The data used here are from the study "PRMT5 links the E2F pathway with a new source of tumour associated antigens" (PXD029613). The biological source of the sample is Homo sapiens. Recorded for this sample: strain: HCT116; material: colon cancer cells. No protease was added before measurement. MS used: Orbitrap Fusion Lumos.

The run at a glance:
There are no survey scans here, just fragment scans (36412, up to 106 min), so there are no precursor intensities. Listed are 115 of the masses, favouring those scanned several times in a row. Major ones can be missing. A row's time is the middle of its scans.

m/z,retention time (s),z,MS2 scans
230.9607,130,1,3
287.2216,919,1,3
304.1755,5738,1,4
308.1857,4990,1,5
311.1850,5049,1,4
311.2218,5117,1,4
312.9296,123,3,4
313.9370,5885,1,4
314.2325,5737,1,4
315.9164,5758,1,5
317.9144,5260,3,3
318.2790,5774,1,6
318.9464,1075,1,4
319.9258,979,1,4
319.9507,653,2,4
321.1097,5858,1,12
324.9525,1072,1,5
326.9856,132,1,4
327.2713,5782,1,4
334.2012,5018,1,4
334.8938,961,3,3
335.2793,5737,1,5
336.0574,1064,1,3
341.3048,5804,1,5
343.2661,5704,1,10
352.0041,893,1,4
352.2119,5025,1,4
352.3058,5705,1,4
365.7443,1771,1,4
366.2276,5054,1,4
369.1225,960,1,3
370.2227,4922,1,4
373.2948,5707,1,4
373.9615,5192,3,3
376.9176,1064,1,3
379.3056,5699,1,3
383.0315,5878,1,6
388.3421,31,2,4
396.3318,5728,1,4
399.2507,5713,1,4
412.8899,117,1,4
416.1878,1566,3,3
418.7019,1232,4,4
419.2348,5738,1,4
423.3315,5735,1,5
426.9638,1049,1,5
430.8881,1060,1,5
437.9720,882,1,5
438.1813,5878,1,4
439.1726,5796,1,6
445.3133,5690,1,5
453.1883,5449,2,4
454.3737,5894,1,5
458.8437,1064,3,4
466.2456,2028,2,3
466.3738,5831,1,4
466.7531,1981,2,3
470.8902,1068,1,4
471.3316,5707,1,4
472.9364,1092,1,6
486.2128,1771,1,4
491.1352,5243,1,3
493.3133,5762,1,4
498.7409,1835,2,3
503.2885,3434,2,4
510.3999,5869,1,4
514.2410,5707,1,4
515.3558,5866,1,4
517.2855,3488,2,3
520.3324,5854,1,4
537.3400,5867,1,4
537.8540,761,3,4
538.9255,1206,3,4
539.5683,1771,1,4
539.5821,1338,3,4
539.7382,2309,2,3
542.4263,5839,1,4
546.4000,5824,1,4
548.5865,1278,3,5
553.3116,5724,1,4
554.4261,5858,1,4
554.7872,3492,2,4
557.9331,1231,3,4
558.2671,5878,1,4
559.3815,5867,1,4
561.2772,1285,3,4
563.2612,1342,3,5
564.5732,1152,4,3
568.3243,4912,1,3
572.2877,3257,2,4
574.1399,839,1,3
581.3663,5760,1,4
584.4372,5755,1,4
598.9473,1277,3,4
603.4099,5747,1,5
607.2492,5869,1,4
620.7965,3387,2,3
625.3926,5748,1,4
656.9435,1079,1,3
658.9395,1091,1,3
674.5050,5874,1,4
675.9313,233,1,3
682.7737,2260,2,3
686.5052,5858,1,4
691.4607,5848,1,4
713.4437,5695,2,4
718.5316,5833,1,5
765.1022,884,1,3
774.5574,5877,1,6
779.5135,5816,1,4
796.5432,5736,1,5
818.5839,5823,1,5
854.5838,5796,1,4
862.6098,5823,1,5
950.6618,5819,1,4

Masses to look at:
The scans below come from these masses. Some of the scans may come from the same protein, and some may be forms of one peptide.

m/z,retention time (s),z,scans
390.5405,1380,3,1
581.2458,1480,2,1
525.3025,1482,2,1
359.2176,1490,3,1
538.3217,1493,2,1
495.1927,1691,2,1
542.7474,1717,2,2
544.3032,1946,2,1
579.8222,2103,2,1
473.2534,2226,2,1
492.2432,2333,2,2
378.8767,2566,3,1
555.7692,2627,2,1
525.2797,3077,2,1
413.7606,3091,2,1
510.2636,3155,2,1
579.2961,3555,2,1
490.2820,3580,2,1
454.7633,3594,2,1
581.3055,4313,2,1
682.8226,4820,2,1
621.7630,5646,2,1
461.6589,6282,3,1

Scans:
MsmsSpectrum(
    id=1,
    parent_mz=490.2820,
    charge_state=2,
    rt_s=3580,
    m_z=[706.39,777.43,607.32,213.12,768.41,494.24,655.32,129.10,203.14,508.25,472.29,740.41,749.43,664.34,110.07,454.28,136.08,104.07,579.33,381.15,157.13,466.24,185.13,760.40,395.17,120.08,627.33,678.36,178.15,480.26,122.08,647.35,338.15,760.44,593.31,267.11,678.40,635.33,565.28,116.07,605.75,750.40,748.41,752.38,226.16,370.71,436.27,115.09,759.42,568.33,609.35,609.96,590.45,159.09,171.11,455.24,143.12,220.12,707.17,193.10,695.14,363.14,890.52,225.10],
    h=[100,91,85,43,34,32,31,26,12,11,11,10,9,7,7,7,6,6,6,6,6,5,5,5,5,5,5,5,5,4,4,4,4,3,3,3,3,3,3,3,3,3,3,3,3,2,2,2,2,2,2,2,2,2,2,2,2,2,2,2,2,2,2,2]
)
Ion assignments:
Imm-H	110.07
int(VA-CO)	143.12
int(VA)	171.11
y2-H2O	185.13
y2	203.14
b2	267.11
b3-H2O	363.14
b3	381.15
a4	466.24
b4	494.24
a5	579.33
b5	607.32
a6	678.40
b6	706.39
a7	749.43
b7-H2O	759.42
b7-NH3	760.40
b7	777.43
b8	890.52
Assignment: HENIIVAIA
Chance of being right: 0.99
From: C-Maf-inducing protein (CMIP, Q8IY22)

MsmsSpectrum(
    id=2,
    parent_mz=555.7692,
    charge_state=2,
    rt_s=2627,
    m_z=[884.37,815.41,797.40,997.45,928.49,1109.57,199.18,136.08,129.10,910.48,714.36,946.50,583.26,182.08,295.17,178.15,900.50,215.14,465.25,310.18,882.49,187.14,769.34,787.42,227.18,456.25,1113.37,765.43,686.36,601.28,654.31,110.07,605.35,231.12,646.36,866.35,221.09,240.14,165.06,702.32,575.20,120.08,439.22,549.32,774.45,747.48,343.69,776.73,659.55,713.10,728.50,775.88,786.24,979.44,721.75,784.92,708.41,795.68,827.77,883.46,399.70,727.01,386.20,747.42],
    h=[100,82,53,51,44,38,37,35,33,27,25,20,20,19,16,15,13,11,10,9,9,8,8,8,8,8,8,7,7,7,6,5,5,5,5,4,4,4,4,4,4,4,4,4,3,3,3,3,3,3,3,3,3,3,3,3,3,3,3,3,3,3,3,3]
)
Ion assignments:
Imm-Y	136.08
y1	182.08
a2	199.18
b2	227.18
y2	310.18
y3	439.22
y5	654.31
y6	769.34
y7-H2O	866.35
y7	884.37
y8-H2O	979.44
y8	997.45
Assignment: ILDDNTEKY
Chance of being right: 0.99
From: Dedicator of cytokinesis protein 3 (DOCK3, Q8IZD9)
Likely co-fragmented peptide: YGDKHITLY, 2+, precursor 555.28. Ions: b2 221.09, y2 295.17, b5 601.28, y5 646.36, b6 714.36, y6 774.45, b7 815.41, b8 928.49, y8 946.50

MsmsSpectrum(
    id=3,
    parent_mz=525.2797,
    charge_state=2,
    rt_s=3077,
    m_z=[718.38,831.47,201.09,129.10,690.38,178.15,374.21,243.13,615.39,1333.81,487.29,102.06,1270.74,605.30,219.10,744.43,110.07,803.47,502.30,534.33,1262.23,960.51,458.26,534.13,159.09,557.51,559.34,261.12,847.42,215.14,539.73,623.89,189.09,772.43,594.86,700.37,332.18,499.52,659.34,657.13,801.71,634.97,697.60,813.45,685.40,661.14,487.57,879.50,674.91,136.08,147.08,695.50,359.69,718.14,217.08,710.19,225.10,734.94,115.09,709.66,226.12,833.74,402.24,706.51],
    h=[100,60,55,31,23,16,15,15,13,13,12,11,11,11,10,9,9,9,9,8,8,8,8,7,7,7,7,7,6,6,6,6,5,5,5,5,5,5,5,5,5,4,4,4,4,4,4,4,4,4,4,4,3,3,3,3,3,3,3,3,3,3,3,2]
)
Ion assignments:
Imm-E	102.06
Imm-Y	136.08
a2	189.09
y2-H2O	201.09
int(LE-CO)	215.14
b2	217.08
y2	219.10
int(LE)	243.13
int(PY)	261.12
y3	332.18
b6++	359.69
int(PYI)	374.21
int(PYIL)	487.29
int(KPYI)	502.30
b5	605.30
a6	690.38
b6-H2O	700.37
b6	718.38
a7	803.47
b7-H2O	813.45
b7	831.47
b8	960.51
Assignment: SEKPYILEA
Chance of being right: 0.98
From: Armadillo repeat-containing X-linked protein 3 (ARMCX3, Q9UH62)

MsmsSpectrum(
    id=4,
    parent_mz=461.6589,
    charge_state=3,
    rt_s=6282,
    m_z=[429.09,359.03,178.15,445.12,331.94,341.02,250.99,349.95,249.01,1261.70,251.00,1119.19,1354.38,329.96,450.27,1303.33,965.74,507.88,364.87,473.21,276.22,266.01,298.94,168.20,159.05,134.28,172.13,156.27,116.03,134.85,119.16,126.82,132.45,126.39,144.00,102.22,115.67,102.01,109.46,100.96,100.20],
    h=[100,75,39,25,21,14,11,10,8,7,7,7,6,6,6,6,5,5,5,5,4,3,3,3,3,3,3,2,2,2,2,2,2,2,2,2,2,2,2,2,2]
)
Ion assignments: no assignments
Assignment: no peptide assigned

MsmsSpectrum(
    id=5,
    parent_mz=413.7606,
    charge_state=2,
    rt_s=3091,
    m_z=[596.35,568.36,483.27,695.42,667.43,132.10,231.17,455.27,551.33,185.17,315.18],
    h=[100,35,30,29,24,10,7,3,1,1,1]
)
Ion assignments:
y1	132.10
y2	231.17
a5	455.27
b5	483.27
a6	568.36
b6	596.35
a7	667.43
b7	695.42
Assignment: RPGTALVL
Chance of being right: 0.55
Close rivals: RTGPALVL [0.20]

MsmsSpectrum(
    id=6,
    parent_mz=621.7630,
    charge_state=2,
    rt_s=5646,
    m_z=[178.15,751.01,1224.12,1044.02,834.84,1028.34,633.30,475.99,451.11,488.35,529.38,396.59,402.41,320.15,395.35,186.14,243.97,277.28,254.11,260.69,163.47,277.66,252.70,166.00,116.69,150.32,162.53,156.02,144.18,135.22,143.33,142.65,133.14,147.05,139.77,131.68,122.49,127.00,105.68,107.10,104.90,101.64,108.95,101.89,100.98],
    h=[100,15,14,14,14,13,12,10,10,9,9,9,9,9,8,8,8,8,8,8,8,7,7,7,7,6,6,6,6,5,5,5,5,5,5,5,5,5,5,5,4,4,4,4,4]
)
Ion assignments: no assignments
Assignment: unknown

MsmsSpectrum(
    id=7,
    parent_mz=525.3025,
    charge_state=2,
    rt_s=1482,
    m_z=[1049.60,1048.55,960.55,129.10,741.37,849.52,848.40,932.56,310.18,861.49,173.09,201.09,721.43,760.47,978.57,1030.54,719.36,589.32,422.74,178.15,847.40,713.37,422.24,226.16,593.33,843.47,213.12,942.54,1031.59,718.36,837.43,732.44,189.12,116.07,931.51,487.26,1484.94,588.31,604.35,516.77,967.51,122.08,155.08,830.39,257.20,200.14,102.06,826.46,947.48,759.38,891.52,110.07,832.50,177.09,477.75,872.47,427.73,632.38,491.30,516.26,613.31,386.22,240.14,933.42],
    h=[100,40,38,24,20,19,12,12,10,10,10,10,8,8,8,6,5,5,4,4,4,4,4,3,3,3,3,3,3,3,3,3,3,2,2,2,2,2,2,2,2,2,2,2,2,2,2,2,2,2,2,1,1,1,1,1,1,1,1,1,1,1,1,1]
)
Ion assignments:
Imm-E	102.06
a2	173.09
y2	189.12
b2	201.09
b7-H2O++	422.24
y5	593.33
b5	604.35
y6	721.43
b6	732.44
y7-NH3	832.50
b7-H2O	843.47
y7	849.52
b7	861.49
a8	932.56
b8-H2O	942.54
b8	960.55
y8	978.57
precursor	1049.60
Assignment: AEKKFKEVA
Chance of being right: 0.99
From: DnaJ homolog subfamily B member 2 (DNAJB2, P25686)

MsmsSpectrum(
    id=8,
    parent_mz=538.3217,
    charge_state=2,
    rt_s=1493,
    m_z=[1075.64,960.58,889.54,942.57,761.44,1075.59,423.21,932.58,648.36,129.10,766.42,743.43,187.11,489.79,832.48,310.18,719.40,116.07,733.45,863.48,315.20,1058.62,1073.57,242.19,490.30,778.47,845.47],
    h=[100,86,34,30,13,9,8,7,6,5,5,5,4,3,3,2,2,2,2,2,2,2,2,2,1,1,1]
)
Ion assignments:
y1	116.07
y2	187.11
int(KL)	242.19
y3	315.20
b3	423.21
b5	648.36
a6	733.45
b6-H2O	743.43
b6	761.44
b7	889.54
a8	932.58
b8-H2O	942.57
b8	960.58
precursor	1075.64
Assignment: REHPKLKAP
Chance of being right: 0.99
From: Mucosa-associated lymphoid tissue lymphoma translocation protein 1 (MALT1, Q9UDY8)

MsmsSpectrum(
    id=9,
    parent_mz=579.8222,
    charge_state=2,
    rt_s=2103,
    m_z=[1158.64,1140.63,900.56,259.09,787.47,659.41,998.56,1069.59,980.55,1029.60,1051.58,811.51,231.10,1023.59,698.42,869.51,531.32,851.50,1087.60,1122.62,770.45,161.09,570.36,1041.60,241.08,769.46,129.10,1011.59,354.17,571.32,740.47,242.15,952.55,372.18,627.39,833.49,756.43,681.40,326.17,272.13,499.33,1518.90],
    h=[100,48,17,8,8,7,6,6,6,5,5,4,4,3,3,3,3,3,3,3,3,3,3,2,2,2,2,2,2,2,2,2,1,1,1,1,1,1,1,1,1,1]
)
Ion assignments:
y2	161.09
a2	231.10
b2-H2O	241.08
b2	259.09
y3-H2O	272.13
b3-H2O	354.17
b3	372.18
int(KKLE)	499.33
y5	531.32
y6	659.41
b6	756.43
y7-H2O	769.46
y7-NH3	770.45
y7	787.47
b7-H2O	851.50
b7	869.51
y8	900.56
b8-H2O	980.55
b8	998.56
y9-H2O	1011.59
y9	1029.60
a9	1041.60
b9-H2O	1051.58
b9	1069.59
precursor	1158.64
Assignment: EEIQKKLEAA
Chance of being right: 0.99
From: Stathmin (STMN1, P16949) (or a close relative)

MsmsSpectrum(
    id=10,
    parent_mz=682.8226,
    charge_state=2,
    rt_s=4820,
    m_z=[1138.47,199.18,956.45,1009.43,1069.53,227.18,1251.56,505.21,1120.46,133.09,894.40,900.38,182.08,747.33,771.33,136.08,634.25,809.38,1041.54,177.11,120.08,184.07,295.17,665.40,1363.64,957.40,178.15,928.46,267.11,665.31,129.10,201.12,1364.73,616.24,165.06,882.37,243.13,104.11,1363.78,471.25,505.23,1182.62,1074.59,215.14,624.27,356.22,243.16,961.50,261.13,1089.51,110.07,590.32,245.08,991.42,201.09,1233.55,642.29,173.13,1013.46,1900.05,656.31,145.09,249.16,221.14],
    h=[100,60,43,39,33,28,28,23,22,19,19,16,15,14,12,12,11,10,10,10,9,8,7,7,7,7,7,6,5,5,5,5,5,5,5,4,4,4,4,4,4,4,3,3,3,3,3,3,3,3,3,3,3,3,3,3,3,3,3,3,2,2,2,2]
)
Ion assignments:
Imm-H	110.07
Imm-F	120.08
Imm-Y	136.08
y1	182.08
a2	199.18
int(LE-CO)	215.14
b2	227.18
int(LE)	243.13
int(ED)	245.08
int(EH)	267.11
b3	356.22
b4	471.25
y4	505.21
int(LEDF)	505.23
y5-H2O	616.24
y5	634.25
y6	747.33
y7	894.40
y8-H2O	991.42
y8	1009.43
y9-H2O	1120.46
y9	1138.47
y10-H2O	1233.55
y10	1251.56
Assignment: LLEDFLEHEGY
Chance of being right: 0.99
From: Chromodomain-helicase-DNA-binding protein 4 (CHD4, Q14839)

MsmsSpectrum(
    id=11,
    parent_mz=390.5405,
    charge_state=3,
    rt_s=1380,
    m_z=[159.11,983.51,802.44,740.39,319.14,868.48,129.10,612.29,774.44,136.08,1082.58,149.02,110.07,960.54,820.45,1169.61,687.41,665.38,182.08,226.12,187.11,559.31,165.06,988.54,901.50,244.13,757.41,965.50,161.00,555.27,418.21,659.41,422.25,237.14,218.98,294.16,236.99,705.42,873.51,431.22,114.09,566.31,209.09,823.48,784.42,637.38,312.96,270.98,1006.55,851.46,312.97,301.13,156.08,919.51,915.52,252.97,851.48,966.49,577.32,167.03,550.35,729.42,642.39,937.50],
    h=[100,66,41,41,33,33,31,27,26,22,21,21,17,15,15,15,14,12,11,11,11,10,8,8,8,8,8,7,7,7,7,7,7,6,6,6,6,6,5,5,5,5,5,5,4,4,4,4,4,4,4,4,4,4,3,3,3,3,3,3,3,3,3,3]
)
Ion assignments:
Imm-H	110.07
Imm-Y	136.08
a2	159.11
y1	182.08
b2	187.11
int(HV)	237.14
int(DK)	244.13
int(GHV)	294.16
y2-H2O	301.13
y2	319.14
y3	418.21
int(KGHV)	422.25
int(GHVH)	431.22
y4	555.27
y5	612.29
y6	740.39
a8	823.48
y7-NH3	851.46
b8	851.48
y7	868.48
a9	960.54
y8-H2O	965.50
y8-NH3	966.49
y8	983.51
b9	988.54
y9	1082.58
precursor	1169.61
Assignment: SVDKKGHVHY
Chance of being right: 0.99
From: Chromodomain-helicase-DNA-binding protein 4 (CHD4, Q14839)

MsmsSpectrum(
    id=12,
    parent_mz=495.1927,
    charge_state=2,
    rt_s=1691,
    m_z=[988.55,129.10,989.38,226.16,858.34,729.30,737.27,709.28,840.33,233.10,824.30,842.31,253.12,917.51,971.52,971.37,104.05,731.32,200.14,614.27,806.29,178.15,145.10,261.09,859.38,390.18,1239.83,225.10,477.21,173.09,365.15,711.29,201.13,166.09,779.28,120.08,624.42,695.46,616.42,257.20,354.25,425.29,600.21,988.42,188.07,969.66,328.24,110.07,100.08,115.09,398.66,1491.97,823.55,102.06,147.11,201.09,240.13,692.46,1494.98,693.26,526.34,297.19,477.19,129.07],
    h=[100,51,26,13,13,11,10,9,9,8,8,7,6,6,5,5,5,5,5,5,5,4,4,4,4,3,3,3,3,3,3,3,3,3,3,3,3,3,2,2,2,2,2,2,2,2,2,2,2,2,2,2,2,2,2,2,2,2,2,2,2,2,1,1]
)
Ion assignments:
Imm-E	102.06
Imm-M	104.05
Imm-H	110.07
Imm-F	120.08
y1	166.09
a2	233.10
y2	253.12
b2	261.09
y6++	365.15
y3	390.18
int(DHSH)	477.19
y4	477.21
b5	600.21
y5	614.27
a6	709.28
y6-H2O	711.29
y6	729.30
b6	737.27
b7-H2O	806.29
b7	824.30
y7-H2O	840.33
y7	858.34
precursor	989.38
Assignment: MEDHSHSF
Chance of being right: 0.99
From: Peroxisome proliferator-activated receptor gamma (PPARG, P37231)

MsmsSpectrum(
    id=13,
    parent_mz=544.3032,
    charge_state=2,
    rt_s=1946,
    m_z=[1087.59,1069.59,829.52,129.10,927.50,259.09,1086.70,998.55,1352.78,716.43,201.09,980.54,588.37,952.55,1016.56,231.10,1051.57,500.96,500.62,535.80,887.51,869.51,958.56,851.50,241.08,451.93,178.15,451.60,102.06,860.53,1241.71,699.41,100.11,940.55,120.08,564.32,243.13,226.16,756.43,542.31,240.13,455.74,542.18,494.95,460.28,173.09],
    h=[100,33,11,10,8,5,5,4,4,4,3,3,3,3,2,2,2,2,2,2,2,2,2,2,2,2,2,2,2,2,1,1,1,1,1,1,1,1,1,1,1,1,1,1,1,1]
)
Against scan 9, this peptide measures about 71.04 Da lighter. Shared peaks include scan 9's b2, b6, b7 and b8. Shifted by that mass: scan 9's y5 to 460.28 (y4 here), y6 to 588.37 (y5 here), y7 to 716.43 (y6 here), y8 to 829.52 (y7 here), y9 to 958.56 (y8 here).
Ion assignments:
a1	102.06
y2-H2O	201.09
a2	231.10
b2-H2O	241.08
b2	259.09
y4	460.28
y5	588.37
y6-NH3	699.41
y6	716.43
b6	756.43
y7	829.52
b7-H2O	851.50
b7	869.51
y8-H2O	940.55
y8	958.56
b8-H2O	980.54
b8	998.55
Assignment: EEIQKKLEA
Chance of being right: 0.99
From: Stathmin (STMN1, P16949) (or a close relative)

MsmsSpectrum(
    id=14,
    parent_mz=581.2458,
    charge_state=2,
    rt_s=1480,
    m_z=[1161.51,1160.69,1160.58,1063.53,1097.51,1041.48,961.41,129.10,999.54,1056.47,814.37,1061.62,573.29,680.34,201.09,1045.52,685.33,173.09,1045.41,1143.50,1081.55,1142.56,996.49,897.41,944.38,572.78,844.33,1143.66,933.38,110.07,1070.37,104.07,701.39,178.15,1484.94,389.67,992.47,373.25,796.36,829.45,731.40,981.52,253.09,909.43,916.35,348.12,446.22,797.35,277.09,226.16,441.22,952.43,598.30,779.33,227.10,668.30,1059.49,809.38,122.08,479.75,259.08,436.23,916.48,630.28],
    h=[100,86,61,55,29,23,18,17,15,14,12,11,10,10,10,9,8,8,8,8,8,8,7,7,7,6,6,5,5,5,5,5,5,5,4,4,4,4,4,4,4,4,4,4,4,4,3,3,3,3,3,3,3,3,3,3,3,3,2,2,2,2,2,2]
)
Ion assignments:
Imm-H	110.07
a2	173.09
b2	201.09
b3	348.12
y5	598.30
y6-NH3	668.30
y6	685.33
y7-H2O	796.36
y7-NH3	797.35
y7	814.37
y8-CH4SO	897.41
b8	916.35
y8-NH3	944.38
y8	961.41
Assignment: AEM(+15.99)ESSHQQV
Chance of being right: 0.90
From: TRIO and F-actin-binding protein (TRIOBP, Q9H2D6)

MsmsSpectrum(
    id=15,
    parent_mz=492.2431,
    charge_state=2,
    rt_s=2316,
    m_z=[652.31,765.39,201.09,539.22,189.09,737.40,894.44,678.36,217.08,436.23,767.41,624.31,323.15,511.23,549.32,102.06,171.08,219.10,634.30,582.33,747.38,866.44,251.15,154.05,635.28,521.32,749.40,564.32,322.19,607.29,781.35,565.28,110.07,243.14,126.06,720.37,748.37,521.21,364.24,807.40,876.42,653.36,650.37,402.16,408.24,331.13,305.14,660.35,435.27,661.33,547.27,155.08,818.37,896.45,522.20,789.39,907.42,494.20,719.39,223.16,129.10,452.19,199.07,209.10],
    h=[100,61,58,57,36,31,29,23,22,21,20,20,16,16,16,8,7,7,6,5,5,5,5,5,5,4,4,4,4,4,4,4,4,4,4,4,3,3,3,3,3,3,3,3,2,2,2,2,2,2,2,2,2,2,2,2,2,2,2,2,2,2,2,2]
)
Ion assignments:
Imm-E	102.06
Imm-H	110.07
a2	189.09
b2-H2O	199.07
y2-H2O	201.09
int(AH)	209.10
b2	217.08
y2	219.10
int(HI-CO)	223.16
int(IE)	243.14
int(HI)	251.15
int(AHI)	322.19
int(NAH)	323.15
b3	331.13
int(HII)	364.24
b4	402.16
int(AHII)	435.27
int(NAHI)	436.23
int(ENAH)	452.19
a5	511.23
b5-H2O	521.21
b5-NH3	522.20
b5	539.22
y5-H2O	564.32
y5	582.33
a6	624.31
b6-H2O	634.30
b6-NH3	635.28
b6	652.31
y6	653.36
a7	737.40
b7-H2O	747.38
b7-NH3	748.37
y7-H2O	749.40
b7	765.39
y7	767.41
a8	866.44
b8-H2O	876.42
b8	894.44
y8	896.45
Assignment: SENAHIIEA
Chance of being right: 0.99
From: Zinc finger protein 518B (ZNF518B, Q9C0D4)

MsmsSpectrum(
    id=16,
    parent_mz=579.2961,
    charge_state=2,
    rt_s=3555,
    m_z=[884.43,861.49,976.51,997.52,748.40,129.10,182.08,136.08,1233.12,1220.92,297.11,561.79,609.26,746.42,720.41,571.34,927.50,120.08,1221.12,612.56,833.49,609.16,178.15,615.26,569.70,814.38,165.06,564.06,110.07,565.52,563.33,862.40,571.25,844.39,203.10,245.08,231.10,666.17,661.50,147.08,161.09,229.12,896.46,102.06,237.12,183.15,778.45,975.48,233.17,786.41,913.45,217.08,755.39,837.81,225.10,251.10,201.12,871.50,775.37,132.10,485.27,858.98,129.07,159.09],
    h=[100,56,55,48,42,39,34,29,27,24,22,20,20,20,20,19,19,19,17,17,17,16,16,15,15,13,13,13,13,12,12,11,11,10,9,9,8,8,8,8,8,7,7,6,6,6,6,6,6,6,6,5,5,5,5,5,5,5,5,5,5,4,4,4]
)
Ion assignments:
Imm-E	102.06
Imm-Y	136.08
y1	182.08
a2	203.10
b2	231.10
y2	297.11
a6	720.41
b6	748.40
a7	833.49
b7	861.49
y7	927.50
b8	976.51
Assignment: TEVRYVIDY
Chance of being right: 0.98
From: Holocytochrome c-type synthase (HCCS, P53701)

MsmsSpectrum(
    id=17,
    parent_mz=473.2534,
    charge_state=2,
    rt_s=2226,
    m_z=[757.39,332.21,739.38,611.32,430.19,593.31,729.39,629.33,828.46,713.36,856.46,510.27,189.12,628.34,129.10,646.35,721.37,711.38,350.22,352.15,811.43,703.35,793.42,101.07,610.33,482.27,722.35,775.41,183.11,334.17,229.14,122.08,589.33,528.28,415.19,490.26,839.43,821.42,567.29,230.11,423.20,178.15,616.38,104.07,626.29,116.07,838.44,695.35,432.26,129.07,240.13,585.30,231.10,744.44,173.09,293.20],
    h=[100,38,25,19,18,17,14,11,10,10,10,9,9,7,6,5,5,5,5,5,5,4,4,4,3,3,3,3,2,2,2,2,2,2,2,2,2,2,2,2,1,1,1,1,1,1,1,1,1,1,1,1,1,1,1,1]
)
Ion assignments:
Imm-Q	101.07
y2	189.12
int(TQ)	230.11
a2	231.10
b3	415.19
b4-H2O	510.27
b4	528.28
b5-H2O	611.32
b5	629.33
a6	729.39
b6-H2O	739.38
b6	757.39
a7	828.46
b7-H2O	838.44
b7-NH3	839.43
b7	856.46
Assignment: EERITQVA
Chance of being right: 0.98
From: Chromodomain-helicase-DNA-binding protein 4 (CHD4, Q14839) (or a close relative)

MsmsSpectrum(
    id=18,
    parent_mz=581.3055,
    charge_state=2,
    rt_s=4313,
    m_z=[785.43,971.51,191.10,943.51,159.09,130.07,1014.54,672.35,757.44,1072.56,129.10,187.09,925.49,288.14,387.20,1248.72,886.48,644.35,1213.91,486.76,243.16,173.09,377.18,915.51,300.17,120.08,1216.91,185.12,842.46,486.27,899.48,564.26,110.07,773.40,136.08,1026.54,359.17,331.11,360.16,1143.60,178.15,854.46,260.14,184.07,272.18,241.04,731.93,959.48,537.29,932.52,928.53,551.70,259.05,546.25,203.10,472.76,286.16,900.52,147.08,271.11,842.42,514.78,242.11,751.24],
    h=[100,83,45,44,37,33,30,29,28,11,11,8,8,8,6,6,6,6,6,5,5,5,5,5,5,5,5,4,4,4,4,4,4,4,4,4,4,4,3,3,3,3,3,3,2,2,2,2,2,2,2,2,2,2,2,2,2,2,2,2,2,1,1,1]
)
Ion assignments:
Imm-W	159.09
y2-H2O	173.09
y2	191.10
a2	203.10
int(WT-CO)	260.14
int(WL-CO)	272.18
int(VW)	286.16
int(WT)	288.14
int(WL)	300.17
y3-H2O	359.17
y3	377.18
b3	387.20
b4	486.27
a5	644.35
b5	672.35
a6	757.44
b6	785.43
a7	943.51
b7	971.51
b8	1072.56
Assignment: TERVWLWTA
Chance of being right: 0.99
From: E3 SUMO-protein ligase RanBP2 (RANBP2, P49792)

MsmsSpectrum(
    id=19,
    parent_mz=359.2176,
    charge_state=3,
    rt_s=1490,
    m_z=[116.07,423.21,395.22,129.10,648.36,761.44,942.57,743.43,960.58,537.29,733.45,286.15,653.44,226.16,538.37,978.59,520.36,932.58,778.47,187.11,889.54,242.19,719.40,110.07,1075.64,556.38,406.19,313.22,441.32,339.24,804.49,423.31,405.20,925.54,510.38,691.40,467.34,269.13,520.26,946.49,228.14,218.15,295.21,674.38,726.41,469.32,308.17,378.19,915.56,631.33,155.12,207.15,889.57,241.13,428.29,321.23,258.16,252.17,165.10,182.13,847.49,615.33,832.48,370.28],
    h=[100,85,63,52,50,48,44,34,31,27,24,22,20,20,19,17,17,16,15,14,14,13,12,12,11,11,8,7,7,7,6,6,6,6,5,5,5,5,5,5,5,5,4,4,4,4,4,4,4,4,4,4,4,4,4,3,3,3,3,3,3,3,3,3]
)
Same neutral mass as scan 8, in a different charge state and at about the same time. The peaks in common include that scan's b3, b5, b6, b7, b8, y1 and y2.
Ion assignments:
Imm-H	110.07
y1	116.07
y2	187.11
int(PK)	226.16
int(KL)	242.19
a2	258.16
b2-NH3	269.13
b2	286.15
int(LKA)	313.22
int(PKL)	339.24
int(KLK)	370.28
a3	395.22
b3-H2O	405.20
b3-NH3	406.19
b3	423.21
y4	428.29
int(KLKA)	441.32
int(PKLK)	467.34
b4	520.26
int(PKLKA)	538.37
y5	556.38
b5-NH3	631.33
b5	648.36
y6	653.44
a6	733.45
b6-H2O	743.43
b6	761.44
b7	889.54
a8	932.58
b8-H2O	942.57
b8	960.58
precursor	1075.64
Assignment: REHPKLKAP
Chance of being right: 0.99
From: Mucosa-associated lymphoid tissue lymphoma translocation protein 1 (MALT1, Q9UDY8)

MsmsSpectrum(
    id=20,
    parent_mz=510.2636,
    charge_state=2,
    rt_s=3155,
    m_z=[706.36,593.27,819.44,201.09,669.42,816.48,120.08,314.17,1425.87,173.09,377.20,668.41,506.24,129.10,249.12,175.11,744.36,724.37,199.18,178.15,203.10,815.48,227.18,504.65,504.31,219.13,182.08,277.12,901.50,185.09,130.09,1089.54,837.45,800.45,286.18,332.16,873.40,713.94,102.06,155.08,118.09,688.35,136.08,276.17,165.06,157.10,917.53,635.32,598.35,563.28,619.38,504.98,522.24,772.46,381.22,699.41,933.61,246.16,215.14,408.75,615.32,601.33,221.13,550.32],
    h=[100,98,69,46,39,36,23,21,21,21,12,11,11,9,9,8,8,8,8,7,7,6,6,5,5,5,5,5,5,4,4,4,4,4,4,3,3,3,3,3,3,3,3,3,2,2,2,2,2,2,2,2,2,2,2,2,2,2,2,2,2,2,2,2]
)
Ion assignments:
Imm-E	102.06
a2	173.09
int(IL-CO)	199.18
b2	201.09
int(IL)	227.18
y2	246.16
a3	286.18
b3	314.17
y3	377.20
y4	506.24
y5	593.27
y6-H2O	688.35
y6	706.36
y7	819.44
Assignment: AEILSEMRA
Chance of being right: 0.99
From: 2'-5'-oligoadenylate synthase 3 (OAS3, Q9Y6K5)

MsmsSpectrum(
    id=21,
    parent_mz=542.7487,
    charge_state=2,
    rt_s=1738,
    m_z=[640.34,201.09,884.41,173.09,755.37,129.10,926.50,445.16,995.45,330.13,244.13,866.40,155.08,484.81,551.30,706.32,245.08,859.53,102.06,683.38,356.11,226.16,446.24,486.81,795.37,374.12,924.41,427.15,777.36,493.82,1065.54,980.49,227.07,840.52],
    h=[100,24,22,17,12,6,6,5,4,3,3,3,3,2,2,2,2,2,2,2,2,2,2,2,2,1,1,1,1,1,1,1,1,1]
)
Ion assignments:
Imm-E	102.06
a2	173.09
b2	201.09
int(ED-H2O)	227.07
int(ED)	245.08
b3	330.13
int(EED-H2O)	356.11
int(EED)	374.12
b4-H2O	427.15
b4	445.16
y4	446.24
int(PPREA)	551.30
y6	640.34
y7	755.37
b7-H2O	777.36
b7	795.37
y8-H2O	866.40
y8	884.41
b8	924.41
b9	995.45
Assignment: AEEDPPREAA
Chance of being right: 0.99
From: SH3 domain-binding protein 2 (SH3BP2, P78314)

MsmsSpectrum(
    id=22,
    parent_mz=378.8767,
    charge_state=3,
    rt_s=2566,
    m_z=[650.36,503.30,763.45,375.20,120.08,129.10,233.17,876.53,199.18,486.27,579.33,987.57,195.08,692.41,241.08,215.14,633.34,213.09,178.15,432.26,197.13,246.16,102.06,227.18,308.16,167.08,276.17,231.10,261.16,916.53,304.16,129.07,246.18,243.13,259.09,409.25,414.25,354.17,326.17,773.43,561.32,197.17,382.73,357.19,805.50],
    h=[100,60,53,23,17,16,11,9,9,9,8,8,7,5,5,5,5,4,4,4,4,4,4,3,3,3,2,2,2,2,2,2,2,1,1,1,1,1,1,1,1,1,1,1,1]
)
Ion assignments:
a1	102.06
Imm-F	120.08
int(IL-CO)	199.18
int(EI-CO)	215.14
int(IL)	227.18
a2	231.10
int(LF-CO)	233.17
b2-H2O	241.08
int(EI)	243.13
y2	246.16
b2	259.09
int(LF)	261.16
int(FK)	276.17
b3-H2O	354.17
y3-H2O	357.19
y3	375.20
int(KER)	414.25
y4-NH3	486.27
y4	503.30
int(FKER)	561.32
y5-NH3	633.34
y5	650.36
y6	763.45
y7	876.53
y8-H2O	987.57
Assignment: EEILFKERA
Chance of being right: 0.99
From: E3 SUMO-protein ligase RanBP2 (RANBP2, P49792)

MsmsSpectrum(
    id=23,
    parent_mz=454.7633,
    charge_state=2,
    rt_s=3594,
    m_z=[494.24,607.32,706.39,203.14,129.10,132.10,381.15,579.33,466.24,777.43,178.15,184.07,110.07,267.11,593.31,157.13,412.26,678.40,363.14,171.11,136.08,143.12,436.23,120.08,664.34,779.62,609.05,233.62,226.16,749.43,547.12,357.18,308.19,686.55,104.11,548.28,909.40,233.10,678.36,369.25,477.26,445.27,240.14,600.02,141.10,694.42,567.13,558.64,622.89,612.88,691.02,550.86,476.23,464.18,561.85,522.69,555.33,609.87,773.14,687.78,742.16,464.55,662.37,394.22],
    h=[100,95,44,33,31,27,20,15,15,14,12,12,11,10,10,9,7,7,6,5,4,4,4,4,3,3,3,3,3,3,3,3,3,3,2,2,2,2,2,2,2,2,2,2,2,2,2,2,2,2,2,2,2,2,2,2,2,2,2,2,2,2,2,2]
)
Relative to scan 1, this peptide measures about 71.04 Da lighter. Recurring here: that scan's b2, b3, b4, b5, b6 and b7. Moved by the same mass: that scan's y2 to 132.10 (y1 here).
Ion assignments:
Imm-H	110.07
y1	132.10
int(VA-CO)	143.12
int(VA)	171.11
y2	203.14
b2	267.11
int(ENI)	357.18
b3-H2O	363.14
b3	381.15
a4	466.24
b4-H2O	476.23
b4	494.24
a5	579.33
b5	607.32
a6	678.40
b6	706.39
a7	749.43
b7	777.43
Assignment: HENIIVAI
Chance of being right: 0.99
From: C-Maf-inducing protein (CMIP, Q8IY22)

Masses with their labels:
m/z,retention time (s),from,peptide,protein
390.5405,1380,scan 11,SVDKKGHVHY,CHD4
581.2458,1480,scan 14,AEM(+15.99)ESSHQQV,TRIOBP
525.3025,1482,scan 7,AEKKFKEVA,DNAJB2
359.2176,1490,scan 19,REHPKLKAP,MALT1
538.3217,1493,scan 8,REHPKLKAP,MALT1
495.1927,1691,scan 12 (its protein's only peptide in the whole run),MEDHSHSF,PPARG (rests on one peptide)
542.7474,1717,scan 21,AEEDPPREAA,SH3BP2
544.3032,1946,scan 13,EEIQKKLEA,STMN1 (or a close relative)
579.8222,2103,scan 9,EEIQKKLEAA,STMN1 (or a close relative)
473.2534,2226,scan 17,EERITQVA,CHD4 (or a close relative)
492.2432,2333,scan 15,SENAHIIEA,ZNF518B
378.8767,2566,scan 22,EEILFKERA,RANBP2
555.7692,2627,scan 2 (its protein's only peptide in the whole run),ILDDNTEKY,DOCK3 (rests on one peptide)
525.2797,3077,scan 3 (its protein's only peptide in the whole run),SEKPYILEA,ARMCX3 (rests on one peptide)
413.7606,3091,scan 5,RPGTALVL (uncertain),-
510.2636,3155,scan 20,AEILSEMRA,OAS3
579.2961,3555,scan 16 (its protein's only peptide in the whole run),TEVRYVIDY,HCCS (rests on one peptide)
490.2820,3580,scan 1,HENIIVAIA,CMIP
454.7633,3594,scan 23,HENIIVAI,CMIP
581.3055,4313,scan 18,TERVWLWTA,RANBP2
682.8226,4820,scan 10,LLEDFLEHEGY,CHD4
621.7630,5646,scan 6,unlabelled,-
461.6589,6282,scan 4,unlabelled,-

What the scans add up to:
- Scans 1 and 23: 2 peptides of C-Maf-inducing protein (CMIP, Q8IY22). These scans cover residues 222-230 of its 773 residues.
- Scans 9 and 13: 2 peptides of Stathmin (STMN1, P16949). These scans cover residues 48-57 of its 149 residues. Each could also come from a close relative.
- Scans 10, 11 and 17: 3 peptides of Chromodomain-helicase-DNA-binding protein 4 (CHD4, Q14839). These scans cover residues 631-640, 1081-1091 and 1181-1188 of its 1912 residues. 1 of the peptides could also come from a close relative.
- Scans 18 and 22: 2 peptides of E3 SUMO-protein ligase RanBP2 (RANBP2, P49792). These scans cover residues 2398-2406 and 2930-2938 of its 3224 residues.